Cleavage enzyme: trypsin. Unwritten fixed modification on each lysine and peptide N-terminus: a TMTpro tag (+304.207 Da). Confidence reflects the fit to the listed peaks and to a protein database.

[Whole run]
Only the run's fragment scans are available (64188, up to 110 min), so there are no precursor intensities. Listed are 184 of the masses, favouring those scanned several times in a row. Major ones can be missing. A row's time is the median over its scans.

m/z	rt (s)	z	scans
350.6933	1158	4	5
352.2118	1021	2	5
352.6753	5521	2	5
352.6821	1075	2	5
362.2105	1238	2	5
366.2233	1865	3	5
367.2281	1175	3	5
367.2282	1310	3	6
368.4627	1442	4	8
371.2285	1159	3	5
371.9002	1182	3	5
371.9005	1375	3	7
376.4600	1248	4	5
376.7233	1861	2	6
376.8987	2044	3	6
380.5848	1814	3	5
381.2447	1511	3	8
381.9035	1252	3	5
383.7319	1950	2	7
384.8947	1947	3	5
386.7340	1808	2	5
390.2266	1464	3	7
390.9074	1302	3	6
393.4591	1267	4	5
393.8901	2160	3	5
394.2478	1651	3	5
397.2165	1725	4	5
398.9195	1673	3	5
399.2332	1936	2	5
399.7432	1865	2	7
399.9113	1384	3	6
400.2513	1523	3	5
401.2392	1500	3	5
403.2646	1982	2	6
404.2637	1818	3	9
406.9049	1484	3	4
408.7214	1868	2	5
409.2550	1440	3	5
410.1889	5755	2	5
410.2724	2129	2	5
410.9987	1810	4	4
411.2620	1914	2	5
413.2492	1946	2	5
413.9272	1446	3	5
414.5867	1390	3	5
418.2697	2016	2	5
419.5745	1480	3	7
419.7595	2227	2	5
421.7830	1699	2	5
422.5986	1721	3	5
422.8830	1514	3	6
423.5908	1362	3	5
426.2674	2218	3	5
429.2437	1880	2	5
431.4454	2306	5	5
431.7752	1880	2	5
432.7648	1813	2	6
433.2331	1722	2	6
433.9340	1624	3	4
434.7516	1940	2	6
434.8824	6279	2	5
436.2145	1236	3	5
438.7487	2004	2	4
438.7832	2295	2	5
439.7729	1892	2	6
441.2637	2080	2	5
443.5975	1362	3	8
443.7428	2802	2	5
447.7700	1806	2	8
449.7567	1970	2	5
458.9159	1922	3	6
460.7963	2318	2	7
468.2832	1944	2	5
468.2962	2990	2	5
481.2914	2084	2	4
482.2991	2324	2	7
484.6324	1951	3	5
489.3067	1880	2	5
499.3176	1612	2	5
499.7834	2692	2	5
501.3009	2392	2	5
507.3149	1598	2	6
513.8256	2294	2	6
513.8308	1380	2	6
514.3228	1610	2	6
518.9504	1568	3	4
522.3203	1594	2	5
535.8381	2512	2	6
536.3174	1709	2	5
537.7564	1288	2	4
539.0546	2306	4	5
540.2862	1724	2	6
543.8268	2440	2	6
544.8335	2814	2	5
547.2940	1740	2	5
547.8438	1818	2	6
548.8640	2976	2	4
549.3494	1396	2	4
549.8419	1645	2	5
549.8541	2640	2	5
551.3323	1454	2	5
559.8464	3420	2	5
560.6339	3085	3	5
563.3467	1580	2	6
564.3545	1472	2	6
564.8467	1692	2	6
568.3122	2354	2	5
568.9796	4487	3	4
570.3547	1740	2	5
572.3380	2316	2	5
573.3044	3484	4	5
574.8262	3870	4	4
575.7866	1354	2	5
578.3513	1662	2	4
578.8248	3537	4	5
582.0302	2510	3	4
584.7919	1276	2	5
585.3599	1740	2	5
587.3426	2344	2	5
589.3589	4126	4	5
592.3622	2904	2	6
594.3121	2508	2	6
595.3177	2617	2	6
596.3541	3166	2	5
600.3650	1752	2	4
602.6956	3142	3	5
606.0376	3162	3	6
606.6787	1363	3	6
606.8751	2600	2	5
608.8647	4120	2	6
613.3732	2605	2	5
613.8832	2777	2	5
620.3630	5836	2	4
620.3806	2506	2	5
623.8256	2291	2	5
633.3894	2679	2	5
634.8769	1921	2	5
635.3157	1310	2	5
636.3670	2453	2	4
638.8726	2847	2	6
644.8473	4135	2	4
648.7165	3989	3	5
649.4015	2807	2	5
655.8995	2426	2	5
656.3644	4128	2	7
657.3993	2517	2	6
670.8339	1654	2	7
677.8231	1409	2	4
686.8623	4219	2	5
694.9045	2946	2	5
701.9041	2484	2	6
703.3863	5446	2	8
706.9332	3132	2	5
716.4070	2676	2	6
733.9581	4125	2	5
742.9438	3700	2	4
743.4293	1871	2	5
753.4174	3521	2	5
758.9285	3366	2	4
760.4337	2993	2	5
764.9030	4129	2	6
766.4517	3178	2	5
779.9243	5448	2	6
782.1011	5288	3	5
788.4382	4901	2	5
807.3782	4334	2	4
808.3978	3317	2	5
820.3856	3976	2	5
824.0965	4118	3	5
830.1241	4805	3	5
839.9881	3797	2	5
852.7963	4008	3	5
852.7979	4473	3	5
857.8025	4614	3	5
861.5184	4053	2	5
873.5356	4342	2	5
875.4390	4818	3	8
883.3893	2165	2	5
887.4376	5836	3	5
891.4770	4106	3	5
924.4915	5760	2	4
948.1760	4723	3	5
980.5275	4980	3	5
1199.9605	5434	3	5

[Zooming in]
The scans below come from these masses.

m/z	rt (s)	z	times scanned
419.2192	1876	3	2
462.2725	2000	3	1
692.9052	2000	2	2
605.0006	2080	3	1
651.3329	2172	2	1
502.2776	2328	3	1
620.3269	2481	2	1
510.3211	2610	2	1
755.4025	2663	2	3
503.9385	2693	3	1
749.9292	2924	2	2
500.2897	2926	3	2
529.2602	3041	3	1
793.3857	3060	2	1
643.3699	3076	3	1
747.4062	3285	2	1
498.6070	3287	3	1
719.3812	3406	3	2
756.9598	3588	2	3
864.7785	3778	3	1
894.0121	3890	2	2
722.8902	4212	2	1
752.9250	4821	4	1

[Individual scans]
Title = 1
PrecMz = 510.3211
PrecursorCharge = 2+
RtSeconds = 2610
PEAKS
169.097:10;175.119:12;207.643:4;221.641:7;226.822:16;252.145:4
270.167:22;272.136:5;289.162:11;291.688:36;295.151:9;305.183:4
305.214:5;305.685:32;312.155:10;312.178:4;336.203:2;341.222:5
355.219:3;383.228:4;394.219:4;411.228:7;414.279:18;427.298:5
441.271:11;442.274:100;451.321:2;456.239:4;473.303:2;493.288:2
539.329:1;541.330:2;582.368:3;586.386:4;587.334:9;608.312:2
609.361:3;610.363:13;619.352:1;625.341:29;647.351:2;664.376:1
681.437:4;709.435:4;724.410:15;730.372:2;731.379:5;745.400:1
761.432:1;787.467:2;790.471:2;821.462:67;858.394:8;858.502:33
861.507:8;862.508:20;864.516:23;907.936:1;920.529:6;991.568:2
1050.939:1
Assignment: unassigned
Part of the spectrum fits: HPAVPVDVVHR, 3+, precursor 510.63. Ions: 175.119 = y1+; 312.178 = y2+; 539.329 = b2+; 610.363 = b3+; 625.341 = y5+; 709.435 = b4+; 724.410 = y6+; 821.462 = y7+; 920.529 = y8+; 991.568 = y9+

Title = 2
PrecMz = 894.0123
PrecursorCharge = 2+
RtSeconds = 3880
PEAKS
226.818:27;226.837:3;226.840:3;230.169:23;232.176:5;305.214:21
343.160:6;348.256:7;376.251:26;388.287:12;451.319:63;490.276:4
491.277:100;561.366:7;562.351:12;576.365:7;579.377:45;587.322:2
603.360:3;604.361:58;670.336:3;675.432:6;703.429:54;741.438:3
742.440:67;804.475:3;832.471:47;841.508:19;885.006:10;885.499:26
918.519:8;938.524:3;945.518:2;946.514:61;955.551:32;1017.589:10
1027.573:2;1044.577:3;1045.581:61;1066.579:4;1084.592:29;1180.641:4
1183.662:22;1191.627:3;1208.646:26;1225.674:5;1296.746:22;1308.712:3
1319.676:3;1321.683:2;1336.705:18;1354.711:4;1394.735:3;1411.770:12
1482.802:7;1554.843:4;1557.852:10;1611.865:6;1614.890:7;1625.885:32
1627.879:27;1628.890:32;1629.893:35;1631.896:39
Assignment: ADIVENVYQK [99%]
Labelled peaks: 491.277 = b2+; 742.440 = y3+; 451.319 = y1+; 946.514 = b6+; 1045.581 = b7+; 604.361 = b3+; 703.429 = b4+; 832.471 = b5+; 579.377 = y2+; 955.551 = y5+; 1084.592 = y6+; 885.499 = prec-NH3++; 1208.646 = b8+; 376.251 = b1+; 1183.662 = y7+; 1296.746 = y8+; 305.214 = whole tag; 841.508 = y4+; 1336.705 = b9+; 1411.770 = y9+; 562.351 = y2-NH3+; 885.006 = prec-H2O++; 1017.589 = a7+; 918.519 = a6+; 348.256 = a1+; 576.365 = a3+; 561.366 = y2-H2O+; 675.432 = a4+; 343.160 = int. VEN; 1066.579 = y6-H2O+; 804.475 = a5+; 1308.712 = a9+; 1319.676 = b9-NH3+; 1191.627 = b8-NH3+; 938.524 = y5-NH3+; 1394.735 = y9-NH3+; 1027.573 = b7-H2O+

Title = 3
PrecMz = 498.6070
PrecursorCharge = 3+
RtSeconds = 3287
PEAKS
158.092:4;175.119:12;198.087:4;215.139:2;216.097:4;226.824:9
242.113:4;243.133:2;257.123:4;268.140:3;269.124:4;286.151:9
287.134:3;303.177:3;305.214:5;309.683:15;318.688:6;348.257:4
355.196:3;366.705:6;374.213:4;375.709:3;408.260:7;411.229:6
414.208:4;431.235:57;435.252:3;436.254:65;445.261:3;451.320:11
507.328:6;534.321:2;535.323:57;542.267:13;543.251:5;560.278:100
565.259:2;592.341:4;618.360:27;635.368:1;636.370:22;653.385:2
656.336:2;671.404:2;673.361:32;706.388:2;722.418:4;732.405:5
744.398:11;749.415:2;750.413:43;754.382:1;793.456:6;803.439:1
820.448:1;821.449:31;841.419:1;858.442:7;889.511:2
Assignment: MVTNAIEGAQR [99%]
Labelled peaks: 560.278 = y5+; 436.254 = b1+; 535.323 = b2+; 431.235 = y4+; 750.413 = b4+; 673.361 = y6+; 821.449 = b5+; 618.360 = b3-H2O+; 636.370 = b3+; 542.267 = y5-H2O+; 175.119 = y1+; 744.398 = y7+; 286.151 = y2-NH3+; 408.260 = a1+; 858.442 = y8+; 793.456 = a5+; 507.328 = a2+; 543.251 = y5-NH3+; 305.214 = whole tag; 732.405 = b4-H2O+; 374.213 = y3+; 257.123 = int. GAQ; 198.087 = int. TN-H2O; 216.097 = int. TN; 414.208 = y4-NH3+; 269.124 = int. TNA-H2O; 722.418 = a4+; 158.092 = y1-NH3+; 303.177 = y2+; 287.134 = int. TNA; 243.133 = int. IE; 215.139 = int. IE-CO; 656.336 = y6-NH3+; 841.419 = y8-NH3+; 803.439 = b5-H2O+

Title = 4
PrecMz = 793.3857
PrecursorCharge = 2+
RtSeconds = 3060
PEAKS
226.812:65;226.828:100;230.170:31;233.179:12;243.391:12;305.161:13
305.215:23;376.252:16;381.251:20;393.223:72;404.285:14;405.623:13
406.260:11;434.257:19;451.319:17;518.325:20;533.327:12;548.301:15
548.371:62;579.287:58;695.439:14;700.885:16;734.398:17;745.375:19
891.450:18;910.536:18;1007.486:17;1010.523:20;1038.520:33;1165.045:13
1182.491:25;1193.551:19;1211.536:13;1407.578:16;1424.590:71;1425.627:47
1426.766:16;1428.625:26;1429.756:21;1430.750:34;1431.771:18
Assignment: VEETEDADAFR [90%]
Labelled peaks: 393.223 = y3+; 579.287 = y5+; 1182.491 = y10+; 305.215 = whole tag; 1193.551 = b8+; 1007.486 = b6+; 404.285 = b1+; 305.161 = y2-NH3+; 533.327 = b2+

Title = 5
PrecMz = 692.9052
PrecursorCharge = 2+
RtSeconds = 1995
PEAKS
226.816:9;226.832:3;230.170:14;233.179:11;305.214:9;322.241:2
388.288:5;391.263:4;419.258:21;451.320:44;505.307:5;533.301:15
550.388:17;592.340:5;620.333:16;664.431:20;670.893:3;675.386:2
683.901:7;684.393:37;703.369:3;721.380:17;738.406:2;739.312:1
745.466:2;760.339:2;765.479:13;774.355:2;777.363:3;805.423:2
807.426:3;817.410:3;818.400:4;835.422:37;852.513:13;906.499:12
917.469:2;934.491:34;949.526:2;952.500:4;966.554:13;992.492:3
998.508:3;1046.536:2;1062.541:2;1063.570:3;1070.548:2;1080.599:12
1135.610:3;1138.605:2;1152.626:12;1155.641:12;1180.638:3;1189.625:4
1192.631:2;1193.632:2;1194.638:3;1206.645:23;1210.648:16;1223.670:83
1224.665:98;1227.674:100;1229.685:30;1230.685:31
Assignment: NNSTNVK [99%]
Labelled peaks: 451.320 = y1+; 684.393 = prec-NH3++; 835.422 = b5+; 934.491 = b6+; 419.258 = b1+; 664.431 = y3+; 721.380 = b4+; 550.388 = y2+; 620.333 = b3+; 533.301 = b2+; 765.479 = y4+; 852.513 = y5+; 966.554 = y6+; 906.499 = a6+; 305.214 = whole tag; 683.901 = prec-H2O++; 505.307 = a2+; 592.340 = a3+; 391.263 = a1+; 818.400 = b5-NH3+; 703.369 = b4-H2O+; 807.426 = a5+; 817.410 = b5-H2O+; 917.469 = b6-NH3+; 949.526 = y6-NH3+

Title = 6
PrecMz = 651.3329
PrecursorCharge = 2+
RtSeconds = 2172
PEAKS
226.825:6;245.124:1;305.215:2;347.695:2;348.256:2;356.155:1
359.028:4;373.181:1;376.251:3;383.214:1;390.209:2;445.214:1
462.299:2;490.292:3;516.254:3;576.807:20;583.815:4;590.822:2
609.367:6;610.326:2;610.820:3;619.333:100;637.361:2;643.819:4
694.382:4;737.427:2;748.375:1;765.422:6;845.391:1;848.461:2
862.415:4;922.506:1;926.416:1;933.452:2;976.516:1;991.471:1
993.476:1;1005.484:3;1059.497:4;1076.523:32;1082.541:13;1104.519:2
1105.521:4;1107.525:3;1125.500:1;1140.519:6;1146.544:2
Assignment: ANFGAM[+15.9949]QSR [90%]
Labelled peaks: 619.333 = prec-CH4SO++; 765.422 = b5+; 609.367 = a3+; 694.382 = b4+; 862.415 = y8-CH4SO+; 490.292 = b2+; 376.251 = b1+; 637.361 = b3+; 848.461 = b6-CH4SO+; 462.299 = a2+; 737.427 = a5+; 305.215 = whole tag; 390.209 = y3+; 348.256 = a1+; 748.375 = y7-CH4SO+; 245.124 = y2-NH3+; 926.416 = y8+; 976.516 = b7-CH4SO+; 373.181 = y3-NH3+

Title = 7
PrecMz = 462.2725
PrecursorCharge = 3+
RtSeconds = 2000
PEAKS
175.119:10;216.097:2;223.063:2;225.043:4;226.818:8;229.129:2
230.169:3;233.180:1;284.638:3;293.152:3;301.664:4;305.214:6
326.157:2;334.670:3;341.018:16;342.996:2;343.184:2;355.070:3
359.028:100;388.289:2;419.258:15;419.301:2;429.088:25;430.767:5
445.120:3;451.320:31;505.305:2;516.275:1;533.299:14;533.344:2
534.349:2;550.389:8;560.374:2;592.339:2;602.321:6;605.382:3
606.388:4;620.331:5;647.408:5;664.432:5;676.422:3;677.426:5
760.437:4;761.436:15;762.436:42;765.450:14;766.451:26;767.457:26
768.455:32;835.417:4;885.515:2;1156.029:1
The same neutral mass as scan 5, at another charge and at about the same time. Shared peaks include that scan's b1+, b2+, b3+, b5+, y1+, y2+ and y3+.
Assignment: NNSTNVK [99%]
Labelled peaks: 451.320 = y1+; 419.258 = b1+; 533.299 = b2+; 550.389 = y2+; 305.214 = whole tag; 602.321 = b3-H2O+; 664.432 = y3+; 647.408 = y3-NH3+; 620.331 = b3+; 835.417 = b5+; 505.305 = a2+; 592.339 = a3+; 516.275 = b2-NH3+

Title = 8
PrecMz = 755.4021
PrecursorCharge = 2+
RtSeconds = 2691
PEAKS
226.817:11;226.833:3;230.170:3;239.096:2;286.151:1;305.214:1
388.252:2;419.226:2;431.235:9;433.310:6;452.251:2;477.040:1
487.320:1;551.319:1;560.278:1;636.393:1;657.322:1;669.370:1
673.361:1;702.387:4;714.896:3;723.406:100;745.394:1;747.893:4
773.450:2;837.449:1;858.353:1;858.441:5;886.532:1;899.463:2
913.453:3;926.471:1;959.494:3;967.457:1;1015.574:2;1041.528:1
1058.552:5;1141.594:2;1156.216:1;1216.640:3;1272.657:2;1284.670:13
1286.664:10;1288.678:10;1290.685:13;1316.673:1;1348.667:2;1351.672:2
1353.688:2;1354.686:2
Relative to scan 3, the neutral mass is about 15.99 Da heavier. The peaks in common include that scan's y4+, y5+, y6+ and y8+. Moved by the same mass: scan 3's b1+ to 452.251, b2+ to 551.319, b5+ to 837.449.
Assignment: M[+15.9949]VTNAIEGAQR [90%]
Labelled peaks: 723.406 = prec-CH4SO++; 431.235 = y4+; 858.441 = y8+; 1058.552 = y10+; 959.494 = y9+; 1015.574 = b7-CH4SO+; 452.251 = b1+; 773.450 = b5-CH4SO+; 1041.528 = y10-NH3+; 837.449 = b5+; 673.361 = y6+; 560.278 = y5+; 886.532 = b6-CH4SO+; 551.319 = b2+; 487.320 = b2-CH4SO+; 286.151 = y2-NH3+; 305.214 = whole tag

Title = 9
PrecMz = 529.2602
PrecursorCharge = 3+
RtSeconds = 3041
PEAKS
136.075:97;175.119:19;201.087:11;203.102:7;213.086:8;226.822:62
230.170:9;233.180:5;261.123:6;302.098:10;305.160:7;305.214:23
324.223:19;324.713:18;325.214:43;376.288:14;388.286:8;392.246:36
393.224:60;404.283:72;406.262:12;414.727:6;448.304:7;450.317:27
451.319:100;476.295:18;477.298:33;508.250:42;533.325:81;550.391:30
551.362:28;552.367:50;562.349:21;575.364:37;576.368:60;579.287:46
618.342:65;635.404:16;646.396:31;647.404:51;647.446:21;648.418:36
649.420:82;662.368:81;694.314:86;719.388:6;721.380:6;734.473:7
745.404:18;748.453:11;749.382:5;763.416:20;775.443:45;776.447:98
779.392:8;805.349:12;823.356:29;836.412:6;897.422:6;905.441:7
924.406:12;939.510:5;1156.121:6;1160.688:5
Same neutral mass as scan 4, in a different charge state and at about the same time. Recurring here: scan 4's b1+, b2+, y3+ and y5+.
Assignment: VEETEDADAFR [99%]
Labelled peaks: 694.314 = y6+; 533.325 = b2+; 662.368 = b3+; 404.283 = b1+; 393.224 = y3+; 579.287 = y5+; 508.250 = y4+; 823.356 = y7+; 305.214 = whole tag; 763.416 = b4+; 175.119 = y1+; 745.404 = b4-H2O+; 376.288 = a1+; 805.349 = y7-H2O+; 924.406 = y8+; 302.098 = int. DAD; 305.160 = y2-NH3+

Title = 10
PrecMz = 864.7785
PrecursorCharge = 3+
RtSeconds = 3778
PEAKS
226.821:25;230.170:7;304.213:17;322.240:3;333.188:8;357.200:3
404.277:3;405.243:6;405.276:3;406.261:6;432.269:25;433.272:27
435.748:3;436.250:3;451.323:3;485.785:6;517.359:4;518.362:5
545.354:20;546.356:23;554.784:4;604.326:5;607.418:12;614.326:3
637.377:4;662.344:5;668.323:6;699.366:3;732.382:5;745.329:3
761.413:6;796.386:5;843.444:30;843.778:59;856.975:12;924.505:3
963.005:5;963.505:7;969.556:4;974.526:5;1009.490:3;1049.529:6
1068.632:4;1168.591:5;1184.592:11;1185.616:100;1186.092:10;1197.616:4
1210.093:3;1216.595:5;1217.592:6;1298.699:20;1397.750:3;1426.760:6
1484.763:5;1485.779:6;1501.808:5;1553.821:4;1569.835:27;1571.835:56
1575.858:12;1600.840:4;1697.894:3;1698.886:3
Assignment: TM[+15.9949]DAGVNVSSLSWDSDKR [90%]
Labelled peaks: 843.778 = prec-CH4SO+++ isotope; 843.444 = prec-CH4SO+++; 304.213 = y2++; 607.418 = y2+; 963.505 = y15++ isotope; 405.243 = y4++; 406.261 = b1+; 668.323 = b3+; 732.382 = b5-CH4SO+; 796.386 = b5+; 1484.763 = y10+; 963.005 = y15++; 604.326 = b3-CH4SO+; 1197.616 = y7+; 1009.490 = b7+; 924.505 = y5+; 699.366 = y9++

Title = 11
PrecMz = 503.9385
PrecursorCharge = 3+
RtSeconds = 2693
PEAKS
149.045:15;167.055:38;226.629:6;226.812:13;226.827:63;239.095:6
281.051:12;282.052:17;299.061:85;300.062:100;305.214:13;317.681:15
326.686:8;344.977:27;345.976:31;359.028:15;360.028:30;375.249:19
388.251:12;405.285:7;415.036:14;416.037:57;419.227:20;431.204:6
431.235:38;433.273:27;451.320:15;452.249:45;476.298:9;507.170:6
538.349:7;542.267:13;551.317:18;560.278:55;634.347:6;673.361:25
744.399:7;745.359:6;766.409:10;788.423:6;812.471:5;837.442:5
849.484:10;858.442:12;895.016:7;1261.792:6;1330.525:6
Same neutral mass as scan 8, at another charge and at about the same time. Shared peaks include scan 8's b1+, b2+, b5+, y4+, y5+, y6+ and y8+.
Assignment: M[+15.9949]VTNAIEGAQR [99%]
Labelled peaks: 560.278 = y5+; 452.249 = b1+; 431.235 = y4+; 673.361 = y6+; 551.317 = b2+; 542.267 = y5-H2O+; 305.214 = whole tag; 858.442 = y8+; 766.409 = b4+; 744.399 = y7+; 837.442 = b5+

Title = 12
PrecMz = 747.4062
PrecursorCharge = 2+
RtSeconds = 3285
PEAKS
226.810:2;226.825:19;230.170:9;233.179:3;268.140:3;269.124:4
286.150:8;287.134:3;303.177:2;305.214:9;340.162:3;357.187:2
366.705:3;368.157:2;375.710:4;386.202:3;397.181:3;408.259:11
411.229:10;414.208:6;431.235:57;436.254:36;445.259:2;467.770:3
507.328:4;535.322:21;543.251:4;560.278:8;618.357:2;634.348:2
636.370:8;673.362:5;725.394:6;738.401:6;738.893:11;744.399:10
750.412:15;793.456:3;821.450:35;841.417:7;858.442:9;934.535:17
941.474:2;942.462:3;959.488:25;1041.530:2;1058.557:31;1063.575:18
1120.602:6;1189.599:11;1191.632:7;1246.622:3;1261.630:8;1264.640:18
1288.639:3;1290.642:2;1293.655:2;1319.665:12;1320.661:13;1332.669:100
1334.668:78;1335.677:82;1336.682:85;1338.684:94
Same neutral mass as scan 3, at another charge and at about the same time. Recurring here: that scan's b4+, b5+, y2+, y4+, y5+, y6+, y7+ and y8+.
Assignment: MVTNAIEGAQR [99%]
Labelled peaks: 431.235 = y4+; 436.254 = b1+; 821.450 = b5+; 1058.557 = y10+; 959.488 = y9+; 535.322 = b2+; 1063.575 = b7+; 934.535 = b6+; 750.412 = b4+; 738.893 = prec-NH3++; 408.259 = a1+; 744.399 = y7+; 858.442 = y8+; 305.214 = whole tag; 286.150 = y2-NH3+; 636.370 = b3+; 560.278 = y5+; 841.417 = y8-NH3+; 1191.632 = b9+; 738.401 = prec-H2O++; 1120.602 = b8+; 414.208 = y4-NH3+; 673.362 = y6+; 269.124 = int. TNA-H2O; 507.328 = a2+; 543.251 = y5-NH3+; 793.456 = a5+; 386.202 = int. VTNA; 942.462 = y9-NH3+; 287.134 = int. TNA; 303.177 = y2+; 357.187 = y3-NH3+; 941.474 = y9-H2O+; 1041.530 = y10-NH3+; 618.357 = b3-H2O+

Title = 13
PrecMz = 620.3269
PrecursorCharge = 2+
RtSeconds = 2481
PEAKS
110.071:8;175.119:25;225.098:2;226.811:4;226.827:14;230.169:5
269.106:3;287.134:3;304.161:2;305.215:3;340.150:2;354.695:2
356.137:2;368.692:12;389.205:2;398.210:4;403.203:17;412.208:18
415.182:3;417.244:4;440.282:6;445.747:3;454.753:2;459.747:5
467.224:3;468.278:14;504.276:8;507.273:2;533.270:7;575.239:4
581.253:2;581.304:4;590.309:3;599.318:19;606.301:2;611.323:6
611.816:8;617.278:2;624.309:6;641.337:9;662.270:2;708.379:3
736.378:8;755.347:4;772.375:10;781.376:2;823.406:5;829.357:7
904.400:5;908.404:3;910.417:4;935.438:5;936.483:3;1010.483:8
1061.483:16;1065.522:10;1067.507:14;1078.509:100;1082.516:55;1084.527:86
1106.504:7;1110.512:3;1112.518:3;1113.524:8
Assignment: YMHSLER [99%]
Labelled peaks: 175.119 = y1+; 599.318 = b2+; 412.208 = b4++; 403.203 = b4-H2O++; 468.278 = b1+; 772.375 = y6+; 1065.522 = b6+; 641.337 = y5+; 611.816 = prec-NH3++; 504.276 = y4+; 110.071 = imm. H; 736.378 = b3+; 533.270 = b6++; 624.309 = y5-NH3+; 611.323 = prec-H2O++; 440.282 = a1+; 823.406 = b4+; 459.747 = b5-H2O++; 417.244 = y3+; 755.347 = y6-NH3+; 581.304 = b2-H2O+; 287.134 = y2-NH3+; 305.215 = whole tag; 708.379 = a3+; 936.483 = b5+; 467.224 = int. HSLE; 304.161 = y2+; 356.137 = int. MHS

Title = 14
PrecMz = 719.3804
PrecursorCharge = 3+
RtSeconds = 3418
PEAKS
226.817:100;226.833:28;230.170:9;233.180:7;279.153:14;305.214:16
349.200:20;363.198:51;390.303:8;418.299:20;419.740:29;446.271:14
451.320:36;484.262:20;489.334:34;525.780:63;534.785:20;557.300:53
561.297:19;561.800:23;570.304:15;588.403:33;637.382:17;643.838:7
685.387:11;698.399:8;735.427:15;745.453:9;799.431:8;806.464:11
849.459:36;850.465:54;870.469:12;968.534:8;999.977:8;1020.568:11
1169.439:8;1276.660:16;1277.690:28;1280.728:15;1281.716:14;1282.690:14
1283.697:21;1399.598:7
Assignment: DHPAIETAFANSM[+15.9949]K [99%]
Labelled peaks: 525.780 = b7-H2O++; 557.300 = b2+; 363.198 = b4++; 451.320 = y1+; 419.740 = b5++; 561.800 = b8-H2O++ isotope; 484.262 = b6++; 534.785 = b7++; 561.297 = b8-H2O++; 305.214 = whole tag; 735.427 = y4-CH4SO+; 570.304 = b8++; 279.153 = b2++; 870.469 = y5+; 685.387 = y3+; 806.464 = y5-CH4SO+; 799.431 = y4+; 643.838 = b9++

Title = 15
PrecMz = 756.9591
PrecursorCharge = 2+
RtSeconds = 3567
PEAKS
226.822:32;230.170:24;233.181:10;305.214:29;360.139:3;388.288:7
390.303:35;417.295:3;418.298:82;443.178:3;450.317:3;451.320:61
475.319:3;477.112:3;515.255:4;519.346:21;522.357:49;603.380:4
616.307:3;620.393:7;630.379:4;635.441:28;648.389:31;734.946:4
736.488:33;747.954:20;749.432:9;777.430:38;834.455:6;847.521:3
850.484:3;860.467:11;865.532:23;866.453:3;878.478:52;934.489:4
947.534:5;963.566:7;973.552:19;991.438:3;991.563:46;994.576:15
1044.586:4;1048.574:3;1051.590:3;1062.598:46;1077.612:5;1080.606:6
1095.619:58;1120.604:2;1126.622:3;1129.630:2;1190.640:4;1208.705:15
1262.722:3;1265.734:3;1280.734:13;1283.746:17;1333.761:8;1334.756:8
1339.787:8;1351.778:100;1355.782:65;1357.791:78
Assignment: ITEETLAK [99%]
Labelled peaks: 418.298 = b1+; 451.320 = y1+; 1095.619 = y7+; 878.478 = b5+; 522.357 = y2+; 1062.598 = b7+; 991.563 = b6+; 777.430 = b4+; 390.303 = a1+; 736.488 = y4+; 648.389 = b3+; 305.214 = whole tag; 635.441 = y3+; 865.532 = y5+; 519.346 = b2+; 747.954 = prec-H2O++; 973.552 = b6-H2O+; 994.576 = y6+; 860.467 = b5-H2O+; 749.432 = a4+; 963.566 = a6+; 620.393 = a3+; 1077.612 = y7-H2O+; 630.379 = b3-H2O+; 1044.586 = b7-H2O+; 847.521 = y5-H2O+; 850.484 = a5+; 360.139 = int. TEE

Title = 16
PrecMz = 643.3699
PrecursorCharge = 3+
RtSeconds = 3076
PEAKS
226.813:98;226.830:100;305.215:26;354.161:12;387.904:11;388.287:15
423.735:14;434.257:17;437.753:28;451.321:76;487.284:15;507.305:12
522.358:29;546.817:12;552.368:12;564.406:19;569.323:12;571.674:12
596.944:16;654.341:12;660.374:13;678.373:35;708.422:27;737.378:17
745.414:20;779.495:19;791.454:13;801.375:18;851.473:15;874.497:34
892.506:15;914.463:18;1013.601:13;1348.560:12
Assignment: TGNTITVTGAGEAK [90%]
Labelled peaks: 451.321 = y1+; 678.373 = b4+; 874.497 = b6-H2O+; 522.358 = y2+; 708.422 = y4+; 305.215 = whole tag; 892.506 = b6+; 791.454 = b5+; 569.323 = y9++

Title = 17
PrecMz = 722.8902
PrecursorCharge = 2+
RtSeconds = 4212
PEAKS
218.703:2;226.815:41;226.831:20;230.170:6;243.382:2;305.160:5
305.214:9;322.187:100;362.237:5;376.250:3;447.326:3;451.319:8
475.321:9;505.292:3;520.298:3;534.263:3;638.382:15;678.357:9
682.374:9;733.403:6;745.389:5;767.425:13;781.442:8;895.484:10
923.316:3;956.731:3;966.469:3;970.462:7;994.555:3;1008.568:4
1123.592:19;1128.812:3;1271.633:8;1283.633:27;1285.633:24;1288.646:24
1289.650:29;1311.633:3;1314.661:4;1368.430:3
Assignment: GIYEQLDFR [99%]
Labelled peaks: 322.187 = y2+; 1123.592 = b7+; 638.382 = b3+; 767.425 = b4+; 895.484 = b5+; 305.214 = whole tag; 678.357 = y5+; 475.321 = b2+; 970.462 = y7+; 305.160 = y2-NH3+; 362.237 = b1+; 1008.568 = b6+; 447.326 = a2+

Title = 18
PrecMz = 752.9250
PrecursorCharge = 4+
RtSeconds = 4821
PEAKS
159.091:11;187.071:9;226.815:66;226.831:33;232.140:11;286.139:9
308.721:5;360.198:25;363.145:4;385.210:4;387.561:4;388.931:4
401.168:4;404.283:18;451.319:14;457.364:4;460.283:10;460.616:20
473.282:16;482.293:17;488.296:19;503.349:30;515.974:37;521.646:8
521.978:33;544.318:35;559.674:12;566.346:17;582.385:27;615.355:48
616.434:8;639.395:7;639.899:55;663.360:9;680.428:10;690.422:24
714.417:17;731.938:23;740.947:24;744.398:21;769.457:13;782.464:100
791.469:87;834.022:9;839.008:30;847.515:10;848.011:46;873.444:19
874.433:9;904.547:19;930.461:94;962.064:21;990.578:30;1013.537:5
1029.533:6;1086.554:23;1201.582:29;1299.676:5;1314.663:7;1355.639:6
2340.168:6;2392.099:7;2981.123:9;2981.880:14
Assignment: VVIN[+0.9840]KDTTTIIDGVGEEAAIQGR [99%]
Labelled peaks: 782.464 = b9-H2O++; 930.461 = y9+; 791.469 = b9++; 639.899 = b6++; 615.355 = y6+; 848.011 = b10++; 544.318 = y5+; 839.008 = b10-H2O++; 503.349 = b2+; 990.578 = b13++; 1201.582 = y12+; 582.385 = b5++; 360.198 = y3+; 740.947 = b8++; 690.422 = b7++; 1086.554 = y11+; 731.938 = b8-H2O++; 744.398 = y7+; 962.064 = b12++; 904.547 = b11++; 873.444 = y8+; 404.283 = b1+; 473.282 = y4+; 232.140 = y2+; 286.139 = int. IDG; 663.360 = int. N[+0.9840]KD; 187.071 = int. GE; 616.434 = b3+; 1314.663 = y13+; 1029.533 = y10+; 385.210 = int. IDGV; 401.168 = int. EEAA

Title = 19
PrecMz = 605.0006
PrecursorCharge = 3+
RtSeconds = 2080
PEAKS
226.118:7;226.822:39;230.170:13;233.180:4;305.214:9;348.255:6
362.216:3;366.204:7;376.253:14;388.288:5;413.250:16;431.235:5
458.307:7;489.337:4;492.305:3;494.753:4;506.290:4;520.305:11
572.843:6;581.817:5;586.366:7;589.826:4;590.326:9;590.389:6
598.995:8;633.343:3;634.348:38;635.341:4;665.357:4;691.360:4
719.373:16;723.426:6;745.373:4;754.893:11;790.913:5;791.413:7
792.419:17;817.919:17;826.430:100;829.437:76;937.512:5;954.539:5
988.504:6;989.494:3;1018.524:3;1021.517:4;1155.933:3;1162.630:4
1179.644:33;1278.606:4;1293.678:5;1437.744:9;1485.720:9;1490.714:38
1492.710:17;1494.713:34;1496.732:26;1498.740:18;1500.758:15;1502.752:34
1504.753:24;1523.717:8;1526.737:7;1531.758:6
Assignment: AGSNPQESMKR [99%]
Labelled peaks: 634.348 = b4+; 1179.644 = y7+; 719.373 = y10++; 413.250 = y4++; 376.253 = b1+; 520.305 = b3+; 590.326 = y7++; 305.214 = whole tag; 1437.744 = y10+; 598.995 = prec-H2O+++; 590.389 = y2-NH3+; 348.255 = a1+; 988.504 = b7+; 1293.678 = y8+; 937.512 = y5-NH3+; 954.539 = y5+; 581.817 = y7-NH3++; 1162.630 = y7-NH3+; 492.305 = a3+

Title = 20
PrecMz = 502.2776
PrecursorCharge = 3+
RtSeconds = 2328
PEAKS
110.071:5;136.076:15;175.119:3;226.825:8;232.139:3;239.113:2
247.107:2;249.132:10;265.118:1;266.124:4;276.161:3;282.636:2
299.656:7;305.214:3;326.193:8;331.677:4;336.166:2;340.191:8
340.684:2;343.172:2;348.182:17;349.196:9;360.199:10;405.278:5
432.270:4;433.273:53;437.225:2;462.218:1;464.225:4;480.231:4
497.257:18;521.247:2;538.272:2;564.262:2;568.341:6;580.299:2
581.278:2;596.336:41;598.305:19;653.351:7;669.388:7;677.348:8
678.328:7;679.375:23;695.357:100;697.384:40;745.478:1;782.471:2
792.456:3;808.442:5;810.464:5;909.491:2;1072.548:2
Assignment: QYTIPTHQGR [99%]
Labelled peaks: 695.357 = y6+; 433.273 = b1+; 596.336 = b2+; 697.384 = b3+; 679.375 = b3-H2O+; 598.305 = y5+; 497.257 = y4+; 348.182 = y6++; 136.076 = imm. Y; 360.199 = y3+; 249.132 = y4++; 677.348 = y6-H2O+; 678.328 = y6-NH3+; 669.388 = a3+; 299.656 = y5++; 568.341 = a2+; 405.278 = a1+; 808.442 = y7+; 810.464 = b4+; 110.071 = imm. H; 266.124 = int. HQ; 464.225 = int. PTHQ; 480.231 = y4-NH3+; 305.214 = whole tag; 792.456 = b4-H2O+; 232.139 = y2+; 175.119 = y1+; 1072.548 = y9+; 581.278 = y5-NH3+; 247.107 = int. YT-H2O; 909.491 = y8+; 336.166 = int. PTH; 343.172 = y3-NH3+; 782.471 = a4+; 521.247 = int. PTHQG; 239.113 = int. TH; 580.299 = y5-H2O+; 265.118 = int. YT

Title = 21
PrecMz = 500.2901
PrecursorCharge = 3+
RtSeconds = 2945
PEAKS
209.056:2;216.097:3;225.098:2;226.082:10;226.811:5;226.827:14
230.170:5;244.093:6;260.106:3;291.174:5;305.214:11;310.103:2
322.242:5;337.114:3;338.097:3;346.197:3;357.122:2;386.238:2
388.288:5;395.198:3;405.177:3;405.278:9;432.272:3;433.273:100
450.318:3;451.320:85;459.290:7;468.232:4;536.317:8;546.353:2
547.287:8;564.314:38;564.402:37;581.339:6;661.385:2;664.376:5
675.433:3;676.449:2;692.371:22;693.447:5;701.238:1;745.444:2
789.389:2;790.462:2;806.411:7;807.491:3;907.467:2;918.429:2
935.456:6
Assignment: QMQNELK [99%]
Labelled peaks: 433.273 = b1+; 451.320 = y1+; 564.314 = b2+; 564.402 = y2+; 692.371 = b3+; 305.214 = whole tag; 226.082 = int. NE-H2O; 405.278 = a1+; 536.317 = a2+; 547.287 = b2-NH3+; 806.411 = b4+; 935.456 = b5+; 244.093 = int. NE; 664.376 = a3+; 693.447 = y3+; 807.491 = y4+; 675.433 = y3-H2O+; 216.097 = int. NE-CO; 260.106 = int. MQ; 918.429 = b5-NH3+; 789.389 = b4-NH3+; 907.467 = a5+; 790.462 = y4-NH3+

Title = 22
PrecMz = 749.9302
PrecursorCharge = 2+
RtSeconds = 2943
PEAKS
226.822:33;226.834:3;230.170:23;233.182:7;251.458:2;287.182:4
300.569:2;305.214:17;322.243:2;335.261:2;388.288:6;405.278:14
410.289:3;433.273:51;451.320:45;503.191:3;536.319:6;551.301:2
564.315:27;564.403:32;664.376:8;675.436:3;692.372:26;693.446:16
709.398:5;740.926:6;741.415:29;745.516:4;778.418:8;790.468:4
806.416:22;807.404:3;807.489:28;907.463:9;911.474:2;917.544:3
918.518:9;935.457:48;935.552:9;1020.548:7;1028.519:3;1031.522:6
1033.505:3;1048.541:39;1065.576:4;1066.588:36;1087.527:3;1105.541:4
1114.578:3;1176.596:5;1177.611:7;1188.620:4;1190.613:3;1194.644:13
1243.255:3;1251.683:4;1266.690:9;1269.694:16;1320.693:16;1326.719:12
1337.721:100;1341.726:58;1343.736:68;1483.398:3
The same neutral mass as scan 21, at another charge and at about the same time. The peaks in common include scan 21's b2+, b3+, b4+, b5+, y1+, y2+, y3+ and y4+.
Assignment: QMQNELK [99%]
Labelled peaks: 433.273 = b1+; 935.457 = b5+; 451.320 = y1+; 1048.541 = b6+; 1066.588 = y6+; 564.403 = y2+; 741.415 = prec-NH3++; 807.489 = y4+; 564.315 = b2+; 692.372 = b3+; 806.416 = b4+; 305.214 = whole tag; 693.446 = y3+; 405.278 = a1+; 935.552 = y5+; 918.518 = y5-NH3+; 907.463 = a5+; 664.376 = a3+; 778.418 = a4+; 1020.548 = a6+; 536.319 = a2+; 740.926 = prec-H2O++; 1031.522 = b6-NH3+; 790.468 = y4-NH3+; 503.191 = int. MQNE; 675.436 = y3-H2O+; 917.544 = y5-H2O+

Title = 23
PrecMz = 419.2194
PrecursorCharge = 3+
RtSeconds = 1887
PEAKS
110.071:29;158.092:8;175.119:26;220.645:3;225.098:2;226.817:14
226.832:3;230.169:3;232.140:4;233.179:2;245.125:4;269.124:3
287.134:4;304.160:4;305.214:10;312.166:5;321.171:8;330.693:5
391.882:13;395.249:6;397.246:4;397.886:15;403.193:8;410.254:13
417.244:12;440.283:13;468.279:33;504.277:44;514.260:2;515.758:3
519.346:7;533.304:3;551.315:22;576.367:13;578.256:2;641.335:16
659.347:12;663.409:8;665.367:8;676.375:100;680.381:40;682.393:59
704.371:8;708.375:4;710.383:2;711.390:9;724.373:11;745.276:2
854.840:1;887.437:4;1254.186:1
Against scan 13, the neutral mass is about 16.00 Da heavier. Recurring here: scan 13's b1+, y1+, y2+, y3+, y4+ and y5+.
Assignment: YM[+15.9949]HSLER [99%]
Labelled peaks: 504.277 = y4+; 468.279 = b1+; 110.071 = imm. H; 175.119 = y1+; 551.315 = b2-CH4SO+; 641.335 = y5+; 397.886 = prec-CH4SO+++; 440.283 = a1+; 417.244 = y3+; 724.373 = a3+; 305.214 = whole tag; 321.171 = y5++; 158.092 = y1-NH3+; 312.166 = y5-H2O++; 304.160 = y2+; 287.134 = y2-NH3+

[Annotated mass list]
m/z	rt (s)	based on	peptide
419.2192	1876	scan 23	YM[+15.9949]HSLER
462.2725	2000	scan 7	NNSTNVK
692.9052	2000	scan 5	NNSTNVK
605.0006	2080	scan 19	AGSNPQESMKR
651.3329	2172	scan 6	ANFGAM[+15.9949]QSR
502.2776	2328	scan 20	QYTIPTHQGR
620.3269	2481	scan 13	YMHSLER
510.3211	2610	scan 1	unknown
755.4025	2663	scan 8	M[+15.9949]VTNAIEGAQR
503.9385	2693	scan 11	M[+15.9949]VTNAIEGAQR
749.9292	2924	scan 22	QMQNELK
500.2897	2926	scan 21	QMQNELK
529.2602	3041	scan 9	VEETEDADAFR
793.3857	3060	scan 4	VEETEDADAFR
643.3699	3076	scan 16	TGNTITVTGAGEAK
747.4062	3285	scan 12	MVTNAIEGAQR
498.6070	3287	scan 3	MVTNAIEGAQR
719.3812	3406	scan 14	DHPAIETAFANSM[+15.9949]K
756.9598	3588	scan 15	ITEETLAK
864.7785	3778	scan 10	TM[+15.9949]DAGVNVSSLSWDSDKR
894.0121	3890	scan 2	ADIVENVYQK
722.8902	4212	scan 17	GIYEQLDFR
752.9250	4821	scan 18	VVIN[+0.9840]KDTTTIIDGVGEEAAIQGR